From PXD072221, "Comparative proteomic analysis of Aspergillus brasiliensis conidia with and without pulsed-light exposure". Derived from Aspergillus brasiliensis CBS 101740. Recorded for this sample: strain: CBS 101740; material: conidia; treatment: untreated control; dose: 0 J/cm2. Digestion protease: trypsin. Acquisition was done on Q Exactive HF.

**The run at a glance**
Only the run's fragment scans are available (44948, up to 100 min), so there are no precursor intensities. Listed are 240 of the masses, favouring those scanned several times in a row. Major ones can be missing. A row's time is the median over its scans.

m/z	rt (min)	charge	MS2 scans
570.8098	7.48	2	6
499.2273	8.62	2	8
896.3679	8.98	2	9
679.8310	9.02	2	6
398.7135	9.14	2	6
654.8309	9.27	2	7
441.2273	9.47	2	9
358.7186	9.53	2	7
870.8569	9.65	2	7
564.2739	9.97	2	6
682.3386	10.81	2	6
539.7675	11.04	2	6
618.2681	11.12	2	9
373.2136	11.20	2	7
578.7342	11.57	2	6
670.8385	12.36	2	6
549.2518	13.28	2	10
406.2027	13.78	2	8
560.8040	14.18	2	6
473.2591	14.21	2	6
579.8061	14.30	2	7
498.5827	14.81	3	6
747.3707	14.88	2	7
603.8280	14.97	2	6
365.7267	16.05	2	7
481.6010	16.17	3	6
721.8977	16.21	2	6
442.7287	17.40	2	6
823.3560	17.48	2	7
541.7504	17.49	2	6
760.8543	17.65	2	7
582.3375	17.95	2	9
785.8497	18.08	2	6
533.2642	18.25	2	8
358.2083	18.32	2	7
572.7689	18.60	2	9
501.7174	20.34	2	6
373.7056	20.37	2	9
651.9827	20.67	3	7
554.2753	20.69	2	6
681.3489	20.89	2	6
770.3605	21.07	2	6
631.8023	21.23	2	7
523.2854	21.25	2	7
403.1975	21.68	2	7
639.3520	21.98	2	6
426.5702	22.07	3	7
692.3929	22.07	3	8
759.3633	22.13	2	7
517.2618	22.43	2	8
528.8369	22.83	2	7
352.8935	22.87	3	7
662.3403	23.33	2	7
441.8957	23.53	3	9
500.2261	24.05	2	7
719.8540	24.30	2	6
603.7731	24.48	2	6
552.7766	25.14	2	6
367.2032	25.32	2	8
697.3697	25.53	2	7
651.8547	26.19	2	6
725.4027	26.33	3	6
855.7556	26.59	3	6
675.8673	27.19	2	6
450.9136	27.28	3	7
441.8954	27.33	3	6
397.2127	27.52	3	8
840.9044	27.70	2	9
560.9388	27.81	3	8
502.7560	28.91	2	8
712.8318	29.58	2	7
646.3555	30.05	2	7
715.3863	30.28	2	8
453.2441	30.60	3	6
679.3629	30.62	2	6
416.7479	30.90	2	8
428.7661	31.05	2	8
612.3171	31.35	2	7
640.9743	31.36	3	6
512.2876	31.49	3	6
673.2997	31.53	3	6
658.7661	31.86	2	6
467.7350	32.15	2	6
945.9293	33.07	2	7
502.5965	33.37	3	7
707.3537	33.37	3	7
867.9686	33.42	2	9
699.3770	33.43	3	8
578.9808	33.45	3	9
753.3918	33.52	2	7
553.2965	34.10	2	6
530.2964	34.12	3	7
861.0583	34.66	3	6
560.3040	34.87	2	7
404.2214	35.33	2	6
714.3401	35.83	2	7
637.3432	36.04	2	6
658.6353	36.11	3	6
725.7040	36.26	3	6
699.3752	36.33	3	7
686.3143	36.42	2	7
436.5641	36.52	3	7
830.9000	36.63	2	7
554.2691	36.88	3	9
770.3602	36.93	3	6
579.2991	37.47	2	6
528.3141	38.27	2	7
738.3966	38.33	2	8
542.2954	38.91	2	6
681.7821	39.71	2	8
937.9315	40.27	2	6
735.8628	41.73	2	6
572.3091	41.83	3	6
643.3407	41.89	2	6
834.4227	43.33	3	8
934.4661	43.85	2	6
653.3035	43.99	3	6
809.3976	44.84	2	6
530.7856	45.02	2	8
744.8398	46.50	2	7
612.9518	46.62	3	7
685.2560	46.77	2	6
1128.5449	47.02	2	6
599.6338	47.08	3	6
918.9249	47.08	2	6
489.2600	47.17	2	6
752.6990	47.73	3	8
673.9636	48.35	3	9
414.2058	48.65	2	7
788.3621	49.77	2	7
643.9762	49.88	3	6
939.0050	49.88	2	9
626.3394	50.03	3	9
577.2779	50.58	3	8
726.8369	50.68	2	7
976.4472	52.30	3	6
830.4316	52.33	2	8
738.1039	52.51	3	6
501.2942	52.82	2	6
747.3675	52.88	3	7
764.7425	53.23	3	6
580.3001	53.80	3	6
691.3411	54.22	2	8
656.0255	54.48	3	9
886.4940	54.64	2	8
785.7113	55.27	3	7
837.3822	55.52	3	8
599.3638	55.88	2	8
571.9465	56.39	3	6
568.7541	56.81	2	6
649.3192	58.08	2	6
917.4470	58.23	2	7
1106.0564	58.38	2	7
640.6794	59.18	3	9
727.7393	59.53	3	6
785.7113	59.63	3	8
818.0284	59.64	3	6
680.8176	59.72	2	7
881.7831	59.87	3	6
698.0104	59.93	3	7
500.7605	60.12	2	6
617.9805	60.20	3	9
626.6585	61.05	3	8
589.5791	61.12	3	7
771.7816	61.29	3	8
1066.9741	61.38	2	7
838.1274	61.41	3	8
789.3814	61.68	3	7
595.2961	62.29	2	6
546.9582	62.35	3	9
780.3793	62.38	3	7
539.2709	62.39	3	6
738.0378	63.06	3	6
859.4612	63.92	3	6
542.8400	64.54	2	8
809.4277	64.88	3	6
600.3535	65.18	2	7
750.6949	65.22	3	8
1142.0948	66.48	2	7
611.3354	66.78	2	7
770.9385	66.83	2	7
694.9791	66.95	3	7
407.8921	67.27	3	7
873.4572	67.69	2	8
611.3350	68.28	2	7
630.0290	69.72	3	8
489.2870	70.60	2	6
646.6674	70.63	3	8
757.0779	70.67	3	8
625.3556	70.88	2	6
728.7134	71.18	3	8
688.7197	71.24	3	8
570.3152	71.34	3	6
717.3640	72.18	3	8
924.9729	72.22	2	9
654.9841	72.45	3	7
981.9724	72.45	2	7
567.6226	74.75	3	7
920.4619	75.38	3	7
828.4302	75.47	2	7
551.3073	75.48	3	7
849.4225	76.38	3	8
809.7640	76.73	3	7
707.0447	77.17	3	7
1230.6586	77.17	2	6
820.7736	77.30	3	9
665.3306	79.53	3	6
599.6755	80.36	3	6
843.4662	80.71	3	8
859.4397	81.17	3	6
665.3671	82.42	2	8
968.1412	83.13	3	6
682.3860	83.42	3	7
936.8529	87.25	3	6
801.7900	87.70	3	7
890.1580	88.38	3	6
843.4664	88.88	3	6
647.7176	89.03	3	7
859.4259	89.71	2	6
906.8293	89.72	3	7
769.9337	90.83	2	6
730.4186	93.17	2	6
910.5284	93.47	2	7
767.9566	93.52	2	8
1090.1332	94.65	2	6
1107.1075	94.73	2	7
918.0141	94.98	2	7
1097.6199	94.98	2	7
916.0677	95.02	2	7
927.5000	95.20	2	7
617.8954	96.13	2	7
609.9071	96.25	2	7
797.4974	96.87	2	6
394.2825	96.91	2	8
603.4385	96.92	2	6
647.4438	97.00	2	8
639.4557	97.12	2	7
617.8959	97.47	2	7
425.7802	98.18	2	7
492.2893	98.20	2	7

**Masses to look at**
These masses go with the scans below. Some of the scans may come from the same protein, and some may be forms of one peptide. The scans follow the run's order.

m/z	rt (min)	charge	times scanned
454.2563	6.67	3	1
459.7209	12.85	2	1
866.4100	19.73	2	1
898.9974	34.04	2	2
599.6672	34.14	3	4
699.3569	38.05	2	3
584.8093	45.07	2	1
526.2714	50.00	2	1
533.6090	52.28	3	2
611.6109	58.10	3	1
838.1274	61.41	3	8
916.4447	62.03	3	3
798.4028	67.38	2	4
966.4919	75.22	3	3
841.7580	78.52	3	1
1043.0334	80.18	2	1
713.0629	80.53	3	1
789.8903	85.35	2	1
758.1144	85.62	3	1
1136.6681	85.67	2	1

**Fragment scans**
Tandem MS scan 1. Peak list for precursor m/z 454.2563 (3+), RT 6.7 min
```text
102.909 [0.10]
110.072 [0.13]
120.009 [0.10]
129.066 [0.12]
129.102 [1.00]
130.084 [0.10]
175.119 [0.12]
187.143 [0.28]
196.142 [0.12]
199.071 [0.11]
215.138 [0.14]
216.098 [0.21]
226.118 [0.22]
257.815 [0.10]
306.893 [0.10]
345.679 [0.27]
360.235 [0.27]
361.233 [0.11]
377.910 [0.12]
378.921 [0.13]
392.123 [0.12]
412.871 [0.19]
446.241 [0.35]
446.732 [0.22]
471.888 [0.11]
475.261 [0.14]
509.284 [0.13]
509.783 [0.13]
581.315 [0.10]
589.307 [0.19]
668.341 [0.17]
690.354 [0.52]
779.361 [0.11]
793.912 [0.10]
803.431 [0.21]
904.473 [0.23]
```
Putative IDs:
1. TNKITITNDKGR (confidence 99%)
Protein: Endoplasmic reticulum chaperone BIP (ASPBRDRAFT_54786, A0A1L9UND1)
Ion assignments:
m/z 690.35: y(6)
m/z 360.24: y(3)
m/z 345.68: y(6)^2
m/z 904.47: y(8)
m/z 803.43: y(7)
m/z 216.10: b(2)
m/z 589.31: y(5)
m/z 475.26: y(4)
m/z 509.78: y(9)^2 13C
m/z 509.28: y(9)^2
m/z 175.12: y(1)
m/z 199.07: b(2)-17

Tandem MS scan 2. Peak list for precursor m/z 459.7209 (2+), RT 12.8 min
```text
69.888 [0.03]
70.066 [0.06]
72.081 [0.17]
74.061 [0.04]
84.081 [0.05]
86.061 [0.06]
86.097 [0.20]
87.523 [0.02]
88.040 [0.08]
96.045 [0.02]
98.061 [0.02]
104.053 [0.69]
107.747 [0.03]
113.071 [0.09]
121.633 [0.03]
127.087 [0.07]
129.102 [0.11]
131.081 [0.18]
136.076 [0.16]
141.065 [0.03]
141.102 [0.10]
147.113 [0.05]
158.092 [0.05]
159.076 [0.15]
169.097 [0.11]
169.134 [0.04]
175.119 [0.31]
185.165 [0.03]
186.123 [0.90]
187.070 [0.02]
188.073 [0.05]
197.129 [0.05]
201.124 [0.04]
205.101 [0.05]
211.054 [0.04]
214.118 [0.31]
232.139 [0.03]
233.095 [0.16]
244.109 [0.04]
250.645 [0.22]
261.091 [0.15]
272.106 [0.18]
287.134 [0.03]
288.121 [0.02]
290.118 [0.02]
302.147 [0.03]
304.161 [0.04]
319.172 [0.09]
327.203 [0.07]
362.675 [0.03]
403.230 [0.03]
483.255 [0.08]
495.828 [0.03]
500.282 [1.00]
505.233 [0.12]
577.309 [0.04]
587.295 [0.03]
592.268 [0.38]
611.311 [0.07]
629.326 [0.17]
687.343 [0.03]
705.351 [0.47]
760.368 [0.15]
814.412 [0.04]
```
Putative IDs:
1. GTMEPVER (confidence 99%)
Protein: Endoplasmic reticulum chaperone BIP (ASPBRDRAFT_54786, A0A1L9UND1)
Ion assignments:
m/z 500.28: y(4)
m/z 104.05: imm(M)
m/z 175.12: y(1)
m/z 250.65: y(4)^2
m/z 131.08: a(2)
m/z 272.11: b(3)-18
m/z 72.08: imm(V)
m/z 629.33: y(5)
m/z 233.10: int TM
m/z 760.37: y(6)
m/z 261.09: int ME
m/z 159.08: b(2)
m/z 483.26: y(4)-17
m/z 611.31: y(5)-18
m/z 70.07: imm(P)
m/z 197.13: int PV
m/z 205.10: int TM-28
m/z 158.09: y(1)-17
m/z 304.16: y(2)
m/z 169.13: int PV-28
m/z 74.06: imm(T)
m/z 141.07: b(2)-18
m/z 403.23: y(3)
m/z 287.13: y(2)-17
m/z 290.12: b(3)
Further peaks fit a co-eluting peptide: NVLSGESGR (2+), giving b(2) 214.12, y(2) 232.14, y(3) 319.17, b(3) 327.20, y(5) 505.23, y(6) 592.27, y(7) 705.35

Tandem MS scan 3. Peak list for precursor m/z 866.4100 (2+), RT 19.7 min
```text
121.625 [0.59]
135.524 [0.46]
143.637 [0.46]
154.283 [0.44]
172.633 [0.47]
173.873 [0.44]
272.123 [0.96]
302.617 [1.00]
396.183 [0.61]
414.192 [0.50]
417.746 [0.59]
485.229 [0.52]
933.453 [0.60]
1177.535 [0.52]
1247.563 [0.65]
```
Putative IDs:
1. AAEAAAAGADAGSNVEASAK (confidence 60%)
2. something unlisted (confidence 40%)
Protein: methionine--tRNA ligase (ASPBRDRAFT_54118, A0A1L9UQX2), if the peptide is right
Ion assignments:
m/z 272.12: b(3)
m/z 1247.56: y(14)
m/z 396.18: b(5)-18
m/z 933.45: y(10)
m/z 485.23: b(6)
m/z 414.19: b(5)

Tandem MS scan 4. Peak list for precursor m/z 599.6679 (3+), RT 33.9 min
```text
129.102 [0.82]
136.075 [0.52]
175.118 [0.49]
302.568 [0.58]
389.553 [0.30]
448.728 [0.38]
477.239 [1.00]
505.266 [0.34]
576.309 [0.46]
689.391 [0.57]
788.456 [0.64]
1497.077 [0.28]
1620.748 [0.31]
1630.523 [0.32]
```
Putative IDs:
1. IDKSSVHEIVLVGGSTR (confidence 90%)
Protein: Endoplasmic reticulum chaperone BIP (ASPBRDRAFT_54786, A0A1L9UND1)
Ion assignments:
m/z 477.24: y(5)
m/z 788.46: y(8)
m/z 689.39: y(7)
m/z 175.12: y(1)
m/z 576.31: y(6)
m/z 448.73: b(8)^2
m/z 505.27: b(9)^2

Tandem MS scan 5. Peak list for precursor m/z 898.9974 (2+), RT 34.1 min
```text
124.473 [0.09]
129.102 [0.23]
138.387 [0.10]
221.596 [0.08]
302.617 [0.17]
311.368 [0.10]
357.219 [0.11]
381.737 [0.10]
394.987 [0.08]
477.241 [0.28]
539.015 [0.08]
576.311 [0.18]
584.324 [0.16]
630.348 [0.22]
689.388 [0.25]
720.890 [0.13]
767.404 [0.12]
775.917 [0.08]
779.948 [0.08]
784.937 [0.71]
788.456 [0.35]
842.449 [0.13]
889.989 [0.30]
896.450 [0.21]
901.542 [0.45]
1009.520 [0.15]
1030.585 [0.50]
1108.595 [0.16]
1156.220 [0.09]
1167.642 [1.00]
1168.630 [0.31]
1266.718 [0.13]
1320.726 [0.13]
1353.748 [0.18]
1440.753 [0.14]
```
Same neutral mass as scan 4, in a different charge state and at about the same time. Shared peaks include that scan's y(5), y(6), y(7) and y(8).
Putative IDs:
1. IDKSSVHEIVLVGGSTR (confidence 99%)
Protein: Endoplasmic reticulum chaperone BIP (ASPBRDRAFT_54786, A0A1L9UND1)
Ion assignments:
m/z 1167.64: y(11)
m/z 784.94: y(15)^2
m/z 1030.59: y(10)
m/z 901.54: y(9)
m/z 788.46: y(8)
m/z 889.99: precursor-18^2
m/z 477.24: y(5)
m/z 689.39: y(7)
m/z 630.35: b(6)
m/z 896.45: b(8)
m/z 1353.75: y(13)
m/z 576.31: y(6)
m/z 584.32: y(11)^2
m/z 1108.60: b(10)
m/z 1009.52: b(9)
m/z 1440.75: y(14)
m/z 1266.72: y(12)
m/z 720.89: y(14)^2
m/z 842.45: y(16)^2
m/z 767.40: b(7)
m/z 357.22: b(3)

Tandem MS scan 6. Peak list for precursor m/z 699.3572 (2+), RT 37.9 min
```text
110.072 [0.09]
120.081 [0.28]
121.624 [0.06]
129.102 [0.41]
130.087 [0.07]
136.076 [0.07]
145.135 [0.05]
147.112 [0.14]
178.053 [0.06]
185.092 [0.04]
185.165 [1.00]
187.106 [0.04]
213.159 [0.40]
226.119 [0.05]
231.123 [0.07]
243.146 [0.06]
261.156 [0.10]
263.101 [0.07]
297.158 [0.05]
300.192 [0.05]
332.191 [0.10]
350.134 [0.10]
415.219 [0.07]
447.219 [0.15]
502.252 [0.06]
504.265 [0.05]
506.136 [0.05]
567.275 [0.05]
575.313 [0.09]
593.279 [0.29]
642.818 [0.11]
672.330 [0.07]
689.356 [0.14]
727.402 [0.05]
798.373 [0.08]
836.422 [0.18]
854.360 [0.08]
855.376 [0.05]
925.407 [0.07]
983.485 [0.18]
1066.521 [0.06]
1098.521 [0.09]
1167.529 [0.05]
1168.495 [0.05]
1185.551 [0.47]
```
Putative IDs:
1. LVSDFFNKDANK (confidence 99%)
Protein: Endoplasmic reticulum chaperone BIP (ASPBRDRAFT_54786, A0A1L9UND1)
Ion assignments:
m/z 185.17: a(2)
m/z 1185.55: y(10)
m/z 129.10: y(1)-18
m/z 213.16: b(2)
m/z 593.28: y(10)^2
m/z 120.08: imm(F)
m/z 836.42: y(7)
m/z 983.49: y(8)
m/z 447.22: y(4)
m/z 147.11: y(1)
m/z 689.36: y(6)
m/z 642.82: y(11)^2
m/z 261.16: y(2)
m/z 332.19: y(3)
m/z 350.13: int SDF
m/z 575.31: y(5)
m/z 1098.52: y(9)
m/z 672.33: y(6)-17
m/z 130.09: y(1)-17
m/z 415.22: b(4)
m/z 263.10: int DF
m/z 243.15: y(2)-18
m/z 1066.52: b(9)
m/z 1167.53: y(10)-18
m/z 300.19: b(3)
m/z 187.11: int VS

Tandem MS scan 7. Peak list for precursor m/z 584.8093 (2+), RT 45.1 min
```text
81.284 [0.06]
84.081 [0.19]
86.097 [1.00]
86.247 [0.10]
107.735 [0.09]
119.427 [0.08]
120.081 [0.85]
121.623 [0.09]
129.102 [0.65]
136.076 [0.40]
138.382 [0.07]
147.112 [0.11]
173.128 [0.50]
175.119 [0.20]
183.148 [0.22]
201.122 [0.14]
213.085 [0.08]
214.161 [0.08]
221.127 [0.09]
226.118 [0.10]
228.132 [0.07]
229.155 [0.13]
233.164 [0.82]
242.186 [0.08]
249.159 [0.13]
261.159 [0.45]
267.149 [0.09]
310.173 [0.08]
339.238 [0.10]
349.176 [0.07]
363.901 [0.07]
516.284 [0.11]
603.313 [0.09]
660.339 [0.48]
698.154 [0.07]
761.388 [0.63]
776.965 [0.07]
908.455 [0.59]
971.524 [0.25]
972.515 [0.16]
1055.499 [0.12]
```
Putative IDs:
1. IFFTGSANVGR (confidence 99%)
Protein: Aldehyde dehydrogenase (ASPBRDRAFT_455429, A0A1L9USB8)
Ion assignments:
m/z 86.10: imm(L/I)
m/z 120.08: imm(F)
m/z 233.16: a(2)
m/z 761.39: y(8)
m/z 908.46: y(9)
m/z 660.34: y(7)
m/z 261.16: b(2)
m/z 175.12: y(1)
m/z 516.28: y(5)
m/z 603.31: y(6)

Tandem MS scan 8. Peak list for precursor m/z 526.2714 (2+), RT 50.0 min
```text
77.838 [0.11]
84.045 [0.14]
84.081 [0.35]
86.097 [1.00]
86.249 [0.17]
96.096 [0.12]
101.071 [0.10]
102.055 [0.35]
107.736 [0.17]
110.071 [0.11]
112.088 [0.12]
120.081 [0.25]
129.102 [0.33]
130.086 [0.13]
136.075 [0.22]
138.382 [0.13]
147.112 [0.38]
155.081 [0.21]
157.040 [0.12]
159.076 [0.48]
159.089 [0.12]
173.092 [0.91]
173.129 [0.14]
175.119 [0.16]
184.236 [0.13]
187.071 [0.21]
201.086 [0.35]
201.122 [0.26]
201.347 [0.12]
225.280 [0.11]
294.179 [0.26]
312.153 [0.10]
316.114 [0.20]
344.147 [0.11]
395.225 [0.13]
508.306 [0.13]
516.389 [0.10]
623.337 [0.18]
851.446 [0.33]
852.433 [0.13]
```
Putative IDs:
1. AEDIDLTFK (confidence 99%)
Protein: Aldehyde dehydrogenase (ASPBRDRAFT_455429, A0A1L9USB8)
Ion assignments:
m/z 86.10: imm(L/I)
m/z 173.09: a(2)
m/z 147.11: y(1)
m/z 102.06: imm(E)
m/z 201.09: b(2)
m/z 84.08: imm(K-17)
m/z 851.45: y(7)
m/z 129.10: y(1)-18
m/z 294.18: y(2)
m/z 120.08: imm(F)
m/z 316.11: b(3)
m/z 623.34: y(5)
m/z 84.05: imm(E-18)
m/z 395.23: y(3)
m/z 130.09: y(1)-17
m/z 508.31: y(4)

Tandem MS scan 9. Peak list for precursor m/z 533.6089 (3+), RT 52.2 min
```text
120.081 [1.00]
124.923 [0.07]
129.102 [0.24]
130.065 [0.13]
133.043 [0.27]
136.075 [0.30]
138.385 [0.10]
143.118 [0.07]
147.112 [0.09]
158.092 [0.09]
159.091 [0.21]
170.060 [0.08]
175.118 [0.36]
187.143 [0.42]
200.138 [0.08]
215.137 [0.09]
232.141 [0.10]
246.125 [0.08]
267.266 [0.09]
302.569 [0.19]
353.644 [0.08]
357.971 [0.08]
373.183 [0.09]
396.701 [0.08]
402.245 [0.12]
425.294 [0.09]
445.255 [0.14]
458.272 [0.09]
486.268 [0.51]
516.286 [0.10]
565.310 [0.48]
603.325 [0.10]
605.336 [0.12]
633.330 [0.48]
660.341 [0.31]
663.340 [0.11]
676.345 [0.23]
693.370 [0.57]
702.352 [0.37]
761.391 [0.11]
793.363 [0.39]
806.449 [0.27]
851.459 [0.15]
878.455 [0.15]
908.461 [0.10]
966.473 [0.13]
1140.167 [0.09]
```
Putative IDs:
1. WDKIFFTGSANVGR via the M+1 peak (confidence 99%)
Protein: Aldehyde dehydrogenase (ASPBRDRAFT_455429, A0A1L9USB8)
Ion assignments:
m/z 120.08: imm(F)
m/z 175.12: y(1)
m/z 660.34: y(7)
m/z 159.09: imm(W)
m/z 445.26: y(4)
m/z 761.39: y(8)
m/z 603.33: y(6)
m/z 516.29: y(5)
m/z 232.14: y(2)
m/z 908.46: y(9)
m/z 158.09: y(1)-17

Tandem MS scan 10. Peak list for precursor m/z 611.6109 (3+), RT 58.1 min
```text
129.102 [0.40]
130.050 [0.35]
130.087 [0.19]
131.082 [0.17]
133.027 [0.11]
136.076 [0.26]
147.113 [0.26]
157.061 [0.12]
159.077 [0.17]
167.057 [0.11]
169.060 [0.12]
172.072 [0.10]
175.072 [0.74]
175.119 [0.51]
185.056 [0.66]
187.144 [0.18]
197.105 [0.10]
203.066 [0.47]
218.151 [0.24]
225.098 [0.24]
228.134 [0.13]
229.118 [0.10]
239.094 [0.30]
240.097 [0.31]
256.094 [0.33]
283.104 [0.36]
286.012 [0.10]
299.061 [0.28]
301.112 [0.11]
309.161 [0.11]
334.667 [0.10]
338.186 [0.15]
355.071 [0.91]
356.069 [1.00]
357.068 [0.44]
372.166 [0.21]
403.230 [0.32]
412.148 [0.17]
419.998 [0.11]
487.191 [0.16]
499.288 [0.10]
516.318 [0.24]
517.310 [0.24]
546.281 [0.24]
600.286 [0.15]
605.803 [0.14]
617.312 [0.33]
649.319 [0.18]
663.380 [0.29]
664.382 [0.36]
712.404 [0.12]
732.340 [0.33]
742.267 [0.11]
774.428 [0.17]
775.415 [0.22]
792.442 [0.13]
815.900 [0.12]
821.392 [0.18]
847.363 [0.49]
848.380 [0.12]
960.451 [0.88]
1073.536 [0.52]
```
Putative IDs:
1. DSADFSHIIDDASFHR (confidence 99%)
Protein: Aldehyde dehydrogenase (ASPBRDRAFT_455429, A0A1L9USB8)
Ion assignments:
m/z 960.45: y(8)
m/z 175.07: a(2)
m/z 185.06: b(2)-18
m/z 1073.54: y(9)
m/z 175.12: y(1)
m/z 847.36: y(7)
m/z 203.07: b(2)
m/z 256.09: b(3)-18
m/z 732.34: y(6)
m/z 617.31: y(5)
m/z 546.28: y(4)
m/z 372.17: int FSH
m/z 649.32: y(11)^2
m/z 487.19: int DFSH
m/z 600.29: y(5)-17
m/z 605.80: y(10)^2
m/z 309.16: y(5)^2
m/z 742.27: b(7)-18

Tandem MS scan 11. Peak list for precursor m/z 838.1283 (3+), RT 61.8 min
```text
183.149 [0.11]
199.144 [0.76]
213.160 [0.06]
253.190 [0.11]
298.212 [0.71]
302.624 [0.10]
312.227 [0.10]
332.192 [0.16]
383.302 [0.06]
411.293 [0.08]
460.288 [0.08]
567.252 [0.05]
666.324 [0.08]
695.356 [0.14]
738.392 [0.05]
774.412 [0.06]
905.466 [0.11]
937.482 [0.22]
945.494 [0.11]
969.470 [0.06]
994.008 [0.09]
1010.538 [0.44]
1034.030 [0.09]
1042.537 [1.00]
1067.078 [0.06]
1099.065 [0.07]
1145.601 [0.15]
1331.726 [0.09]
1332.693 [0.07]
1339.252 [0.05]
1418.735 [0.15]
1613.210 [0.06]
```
Putative IDs: not identified

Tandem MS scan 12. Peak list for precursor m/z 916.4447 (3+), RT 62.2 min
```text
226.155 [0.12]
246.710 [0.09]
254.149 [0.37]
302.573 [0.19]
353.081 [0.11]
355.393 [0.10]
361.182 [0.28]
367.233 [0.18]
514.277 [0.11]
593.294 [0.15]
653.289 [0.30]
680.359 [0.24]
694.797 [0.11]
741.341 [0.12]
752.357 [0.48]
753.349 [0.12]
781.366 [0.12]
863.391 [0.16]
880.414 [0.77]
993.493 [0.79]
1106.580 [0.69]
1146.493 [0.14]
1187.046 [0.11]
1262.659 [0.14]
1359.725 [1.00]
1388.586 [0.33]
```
Putative IDs:
1. KSETFSTYSDNQPGVLIQVYEGER (confidence 90%)
Protein: Endoplasmic reticulum chaperone BIP (ASPBRDRAFT_54786, A0A1L9UND1)
Ion assignments:
m/z 1359.73: y(12)
m/z 993.49: y(8)
m/z 880.41: y(7)
m/z 1106.58: y(9)
m/z 752.36: y(6)
m/z 254.15: int PGV
m/z 1388.59: b(12)
m/z 653.29: y(5)
m/z 361.18: y(3)
m/z 680.36: y(12)^2
m/z 367.23: int PGVL
m/z 863.39: y(7)-17
m/z 593.29: b(5)
m/z 1146.49: b(10)
m/z 1262.66: y(11)
m/z 781.37: b(7)
m/z 694.80: b(12)^2

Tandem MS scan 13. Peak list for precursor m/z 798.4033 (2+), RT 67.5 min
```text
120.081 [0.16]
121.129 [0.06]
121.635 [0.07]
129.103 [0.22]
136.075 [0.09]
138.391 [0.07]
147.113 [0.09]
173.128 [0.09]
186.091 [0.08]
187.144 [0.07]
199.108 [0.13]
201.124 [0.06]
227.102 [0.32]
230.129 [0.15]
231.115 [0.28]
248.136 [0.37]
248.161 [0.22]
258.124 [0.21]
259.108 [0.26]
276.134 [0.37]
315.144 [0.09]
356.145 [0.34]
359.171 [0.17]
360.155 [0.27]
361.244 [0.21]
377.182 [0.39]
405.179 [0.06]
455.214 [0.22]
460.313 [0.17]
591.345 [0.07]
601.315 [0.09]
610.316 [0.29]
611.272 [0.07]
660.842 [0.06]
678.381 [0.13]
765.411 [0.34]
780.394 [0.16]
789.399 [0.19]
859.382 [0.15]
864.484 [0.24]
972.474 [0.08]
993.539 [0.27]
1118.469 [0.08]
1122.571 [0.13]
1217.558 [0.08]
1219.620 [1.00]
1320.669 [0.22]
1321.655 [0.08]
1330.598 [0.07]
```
Putative IDs:
1. QFTPEEVSSMVLTK (confidence 99%)
Protein: Endoplasmic reticulum chaperone BIP (ASPBRDRAFT_54786, A0A1L9UND1)
Ion assignments:
m/z 1219.62: y(11)
m/z 377.18: b(3)
m/z 248.14: a(2)
m/z 276.13: b(2)
m/z 356.15: int PEE
m/z 765.41: y(7)
m/z 227.10: int PE
m/z 610.32: y(11)^2
m/z 231.12: int MV
m/z 360.16: b(3)-17
m/z 259.11: b(2)-17
m/z 864.48: y(8)
m/z 1320.67: y(12)
m/z 129.10: y(1)-18
m/z 248.16: y(2)
m/z 455.21: int PEEV
m/z 258.12: b(2)-18
m/z 361.24: y(3)
m/z 789.40: precursor-18^2
m/z 359.17: b(3)-18
m/z 460.31: y(4)
m/z 120.08: imm(F)
m/z 1122.57: y(10)
m/z 199.11: int TP
m/z 678.38: y(6)
m/z 147.11: y(1)
m/z 601.32: y(11)-18^2
m/z 1217.56: b(11)-18
m/z 660.84: y(12)^2
m/z 405.18: int VSSM

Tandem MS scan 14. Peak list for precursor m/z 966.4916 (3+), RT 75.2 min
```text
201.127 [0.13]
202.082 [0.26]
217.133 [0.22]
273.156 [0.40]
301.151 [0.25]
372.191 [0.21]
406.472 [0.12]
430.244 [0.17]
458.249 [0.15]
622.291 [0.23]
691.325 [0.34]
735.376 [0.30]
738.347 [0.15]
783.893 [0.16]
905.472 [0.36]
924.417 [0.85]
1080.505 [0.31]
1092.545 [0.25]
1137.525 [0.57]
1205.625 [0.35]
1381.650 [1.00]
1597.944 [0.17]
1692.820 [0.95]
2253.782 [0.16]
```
Putative IDs:
1. SGGVAVNDAALHIPTLPFGGVGESGQGAYR (confidence 90%)
Protein: Aldehyde dehydrogenase (ASPBRDRAFT_455429, A0A1L9USB8)
Ion assignments:
m/z 1381.65: y(14)
m/z 1692.82: y(17)
m/z 924.42: y(9)
m/z 1137.53: y(12)
m/z 273.16: a(4)
m/z 1205.63: b(13)
m/z 691.33: y(14)^2
m/z 1080.51: y(11)
m/z 202.08: b(3)
m/z 1092.55: b(12)
m/z 301.15: b(4)
m/z 372.19: b(5)
m/z 738.35: y(7)

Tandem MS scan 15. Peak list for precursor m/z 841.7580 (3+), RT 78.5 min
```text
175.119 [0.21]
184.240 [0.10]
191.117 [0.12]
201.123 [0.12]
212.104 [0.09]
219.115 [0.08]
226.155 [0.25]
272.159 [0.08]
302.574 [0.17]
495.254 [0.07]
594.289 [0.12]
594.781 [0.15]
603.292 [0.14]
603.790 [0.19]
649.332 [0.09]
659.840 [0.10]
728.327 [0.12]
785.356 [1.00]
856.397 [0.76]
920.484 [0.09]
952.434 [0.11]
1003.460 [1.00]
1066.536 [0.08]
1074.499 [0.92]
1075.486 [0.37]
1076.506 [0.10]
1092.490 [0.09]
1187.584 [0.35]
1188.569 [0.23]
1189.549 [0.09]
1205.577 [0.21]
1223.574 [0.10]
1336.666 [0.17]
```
Putative IDs:
1. GLTPKPDPNSESLLAFAGNFYER (confidence 90%)
Protein: D-lactate dehydratase (ASPBRDRAFT_27499, A0A1L9US62)
Ion assignments:
m/z 1003.46: y(8)
m/z 785.36: y(6)
m/z 1074.50: y(9)
m/z 856.40: y(7)
m/z 1187.58: y(10)
m/z 226.16: int PK
m/z 1205.58: b(12)-18
m/z 175.12: y(1)
m/z 603.79: b(12)-17^2
m/z 1336.67: b(13)
m/z 603.29: b(12)-18^2
m/z 594.29: y(10)^2
m/z 728.33: y(5)
m/z 201.12: int SL
m/z 1223.57: b(12)
m/z 659.84: b(13)-18^2
m/z 920.48: b(9)
m/z 212.10: int PN
m/z 649.33: int PKPDPN
m/z 272.16: b(3)
m/z 495.25: b(10)-18^2

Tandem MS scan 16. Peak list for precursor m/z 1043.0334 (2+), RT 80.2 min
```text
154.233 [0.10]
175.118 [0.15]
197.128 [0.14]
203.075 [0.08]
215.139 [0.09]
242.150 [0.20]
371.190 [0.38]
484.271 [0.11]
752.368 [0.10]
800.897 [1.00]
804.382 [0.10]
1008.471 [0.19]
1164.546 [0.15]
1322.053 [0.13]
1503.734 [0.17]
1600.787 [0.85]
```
Putative IDs:
1. GAIEIPPLEYTPVDEVADR via the M+1 peak (confidence 90%)
Protein: Aldehyde dehydrogenase (ASPBRDRAFT_455429, A0A1L9USB8)
Ion assignments:
m/z 800.90: y(14)^2
m/z 1600.79: y(14)
m/z 371.19: b(4)
m/z 242.15: b(3)
m/z 1503.73: y(13)
m/z 175.12: y(1)
m/z 1164.55: y(10)
m/z 197.13: int PV
m/z 484.27: b(5)
m/z 752.37: y(13)^2

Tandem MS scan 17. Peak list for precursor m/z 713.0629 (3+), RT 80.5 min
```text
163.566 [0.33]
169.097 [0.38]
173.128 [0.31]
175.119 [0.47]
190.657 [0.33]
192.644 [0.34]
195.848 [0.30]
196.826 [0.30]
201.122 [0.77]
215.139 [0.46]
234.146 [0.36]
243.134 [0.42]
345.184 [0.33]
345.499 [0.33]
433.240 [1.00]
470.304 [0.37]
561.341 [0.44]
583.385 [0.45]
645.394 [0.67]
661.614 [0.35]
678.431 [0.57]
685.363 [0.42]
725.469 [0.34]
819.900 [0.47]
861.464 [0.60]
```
Putative IDs:
1. APPITVVPSLETASEVIAQSK (confidence 90%)
Protein: anthranilate synthase (ASPBRDRAFT_40854, A0A1L9UNJ7)
Ion assignments:
m/z 433.24: y(4)
m/z 645.39: y(6)
m/z 861.46: y(8)
m/z 561.34: b(6)-18
m/z 169.10: b(2)
m/z 234.15: y(2)

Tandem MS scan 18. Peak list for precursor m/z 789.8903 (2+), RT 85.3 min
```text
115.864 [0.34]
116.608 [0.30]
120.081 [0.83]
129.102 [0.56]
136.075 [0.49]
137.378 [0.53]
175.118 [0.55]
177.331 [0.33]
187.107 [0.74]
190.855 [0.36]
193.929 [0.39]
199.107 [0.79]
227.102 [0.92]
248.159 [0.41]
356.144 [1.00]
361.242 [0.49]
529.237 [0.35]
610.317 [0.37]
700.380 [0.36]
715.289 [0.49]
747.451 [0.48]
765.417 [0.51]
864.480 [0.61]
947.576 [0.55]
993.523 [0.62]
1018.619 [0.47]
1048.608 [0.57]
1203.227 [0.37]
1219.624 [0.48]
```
Compared with scan 13, this peptide measures about 17.03 Da lighter. The peaks in common include that scan's y(2), y(3), y(7), y(8), y(11) and y(11)^2.
Putative IDs:
1. [Gln->pyro-Glu]-QFTPEEVSSMVLTK (confidence 90%)
Protein: Endoplasmic reticulum chaperone BIP (ASPBRDRAFT_54786, A0A1L9UND1)
Ion assignments:
m/z 356.14: int PEE
m/z 120.08: imm(F)
m/z 993.52: y(9)
m/z 864.48: y(8)
m/z 129.10: y(1)-18
m/z 765.42: y(7)
m/z 361.24: y(3)
m/z 715.29: b(6)
m/z 1219.62: y(11)
m/z 248.16: y(2)
m/z 610.32: y(11)^2

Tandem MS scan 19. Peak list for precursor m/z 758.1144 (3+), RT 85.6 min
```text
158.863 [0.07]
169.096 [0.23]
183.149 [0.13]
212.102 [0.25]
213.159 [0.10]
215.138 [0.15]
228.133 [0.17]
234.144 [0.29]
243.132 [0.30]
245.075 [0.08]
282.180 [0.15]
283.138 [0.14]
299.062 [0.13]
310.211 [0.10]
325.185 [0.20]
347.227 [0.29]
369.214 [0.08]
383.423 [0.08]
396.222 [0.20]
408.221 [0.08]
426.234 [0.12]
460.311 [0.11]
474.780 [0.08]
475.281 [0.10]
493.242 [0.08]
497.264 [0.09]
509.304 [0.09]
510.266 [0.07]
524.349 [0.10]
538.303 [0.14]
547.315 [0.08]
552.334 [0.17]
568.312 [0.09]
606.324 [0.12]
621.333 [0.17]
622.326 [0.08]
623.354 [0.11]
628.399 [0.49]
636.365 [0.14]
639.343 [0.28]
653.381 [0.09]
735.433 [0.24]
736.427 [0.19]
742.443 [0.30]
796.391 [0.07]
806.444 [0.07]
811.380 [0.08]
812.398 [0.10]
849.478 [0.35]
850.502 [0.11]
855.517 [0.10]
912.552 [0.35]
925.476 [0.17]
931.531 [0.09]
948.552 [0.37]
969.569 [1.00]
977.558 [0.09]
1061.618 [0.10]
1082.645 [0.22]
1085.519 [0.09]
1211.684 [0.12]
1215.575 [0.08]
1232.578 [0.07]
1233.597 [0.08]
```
Putative IDs:
1. AAAPNLTPIVLELGGINPAIISK (confidence 99%)
Protein: Aldehyde dehydrogenase (ASPBRDRAFT_455429, A0A1L9USB8)
Ion assignments:
m/z 969.57: y(10)
m/z 628.40: y(6)
m/z 948.55: b(10)
m/z 849.48: b(9)
m/z 912.55: y(9)
m/z 742.44: y(7)
m/z 243.13: int LE
m/z 234.14: y(2)
m/z 347.23: y(3)
m/z 639.34: b(7)
m/z 212.10: int PN
m/z 169.10: int AP
m/z 1082.65: y(11)
m/z 396.22: int APNL
m/z 325.19: int PNL
m/z 621.33: b(7)-18
m/z 228.13: int NL
m/z 552.33: int PIVLE
m/z 215.14: int LT
m/z 282.18: int PAI
m/z 283.14: int APN
m/z 636.37: int PNLTPI
m/z 538.30: b(6)
m/z 426.23: int PNLT
m/z 1211.68: y(12)
m/z 460.31: y(4)
m/z 310.21: int PIV
m/z 213.16: int IV
m/z 855.52: y(8)
m/z 1061.62: b(11)
m/z 931.53: b(10)-17

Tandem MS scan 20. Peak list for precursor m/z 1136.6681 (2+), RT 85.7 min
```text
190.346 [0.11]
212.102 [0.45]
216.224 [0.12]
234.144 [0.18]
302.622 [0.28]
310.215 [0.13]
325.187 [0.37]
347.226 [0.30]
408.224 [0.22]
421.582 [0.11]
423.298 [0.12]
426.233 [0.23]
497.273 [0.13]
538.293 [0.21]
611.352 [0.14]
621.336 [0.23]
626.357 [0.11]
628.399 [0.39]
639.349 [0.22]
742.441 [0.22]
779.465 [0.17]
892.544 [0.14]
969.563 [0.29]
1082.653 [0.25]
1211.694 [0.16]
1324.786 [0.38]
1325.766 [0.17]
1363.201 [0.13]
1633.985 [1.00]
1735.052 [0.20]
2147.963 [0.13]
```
The same neutral mass as scan 19, in a different charge state and at about the same time. The peaks in common include scan 19's b(7), y(2), y(3), y(6), y(7), y(10), y(11) and y(12).
Putative IDs:
1. AAAPNLTPIVLELGGINPAIISK (confidence 90%)
Protein: Aldehyde dehydrogenase (ASPBRDRAFT_455429, A0A1L9USB8)
Ion assignments:
m/z 1633.99: y(16)
m/z 212.10: int PN
m/z 628.40: y(6)
m/z 1324.79: y(13)
m/z 325.19: int PNL
m/z 347.23: y(3)
m/z 969.56: y(10)
m/z 1082.65: y(11)
m/z 621.34: b(7)-18
m/z 426.23: int PNLT
m/z 639.35: b(7)
m/z 742.44: y(7)
m/z 538.29: b(6)
m/z 1735.05: y(17)
m/z 234.14: y(2)
m/z 1211.69: y(12)
m/z 611.35: a(7)
m/z 423.30: int PIVL

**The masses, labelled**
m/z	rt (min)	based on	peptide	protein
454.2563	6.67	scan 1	TNKITITNDKGR	Endoplasmic reticulum chaperone BIP (A0A1L9UND1)
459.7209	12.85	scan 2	GTMEPVER	Endoplasmic reticulum chaperone BIP (A0A1L9UND1)
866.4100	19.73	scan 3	AAEAAAAGADAGSNVEASAK (uncertain)	methionine--tRNA ligase (A0A1L9UQX2), if the peptide is right
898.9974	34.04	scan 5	IDKSSVHEIVLVGGSTR	Endoplasmic reticulum chaperone BIP (A0A1L9UND1)
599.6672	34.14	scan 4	IDKSSVHEIVLVGGSTR	Endoplasmic reticulum chaperone BIP (A0A1L9UND1)
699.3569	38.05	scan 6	LVSDFFNKDANK	Endoplasmic reticulum chaperone BIP (A0A1L9UND1)
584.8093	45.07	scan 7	IFFTGSANVGR	Aldehyde dehydrogenase (A0A1L9USB8)
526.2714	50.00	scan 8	AEDIDLTFK	Aldehyde dehydrogenase (A0A1L9USB8)
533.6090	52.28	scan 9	WDKIFFTGSANVGR via the M+1 peak	Aldehyde dehydrogenase (A0A1L9USB8)
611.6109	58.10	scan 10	DSADFSHIIDDASFHR	Aldehyde dehydrogenase (A0A1L9USB8)
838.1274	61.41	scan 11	unknown	-
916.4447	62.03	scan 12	KSETFSTYSDNQPGVLIQVYEGER	Endoplasmic reticulum chaperone BIP (A0A1L9UND1)
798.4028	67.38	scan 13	QFTPEEVSSMVLTK	Endoplasmic reticulum chaperone BIP (A0A1L9UND1)
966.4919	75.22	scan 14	SGGVAVNDAALHIPTLPFGGVGESGQGAYR	Aldehyde dehydrogenase (A0A1L9USB8)
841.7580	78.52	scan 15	GLTPKPDPNSESLLAFAGNFYER	D-lactate dehydratase (A0A1L9US62)
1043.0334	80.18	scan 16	GAIEIPPLEYTPVDEVADR via the M+1 peak	Aldehyde dehydrogenase (A0A1L9USB8)
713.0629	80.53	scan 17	APPITVVPSLETASEVIAQSK	anthranilate synthase (A0A1L9UNJ7)
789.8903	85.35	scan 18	[Gln->pyro-Glu]-QFTPEEVSSMVLTK	Endoplasmic reticulum chaperone BIP (A0A1L9UND1)
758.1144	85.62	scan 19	AAAPNLTPIVLELGGINPAIISK	Aldehyde dehydrogenase (A0A1L9USB8)
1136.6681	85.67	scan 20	AAAPNLTPIVLELGGINPAIISK	Aldehyde dehydrogenase (A0A1L9USB8)

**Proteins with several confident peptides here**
- Scans 1, 2, 4, 5, 6, 12, 13 and 18: 6 peptides of Endoplasmic reticulum chaperone BIP (ASPBRDRAFT_54786, A0A1L9UND1). These scans cover residues 111-124, 310-317, 324-340, 347-358, 422-445 and 496-507 of its 637 residues.
- Scans 7, 8, 9, 10, 14, 16, 19 and 20: 7 peptides of Aldehyde dehydrogenase (ASPBRDRAFT_455429, A0A1L9USB8). These scans cover residues 2-20, 100-108, 195-208, 213-235, 292-307 and 399-428 of its 514 residues.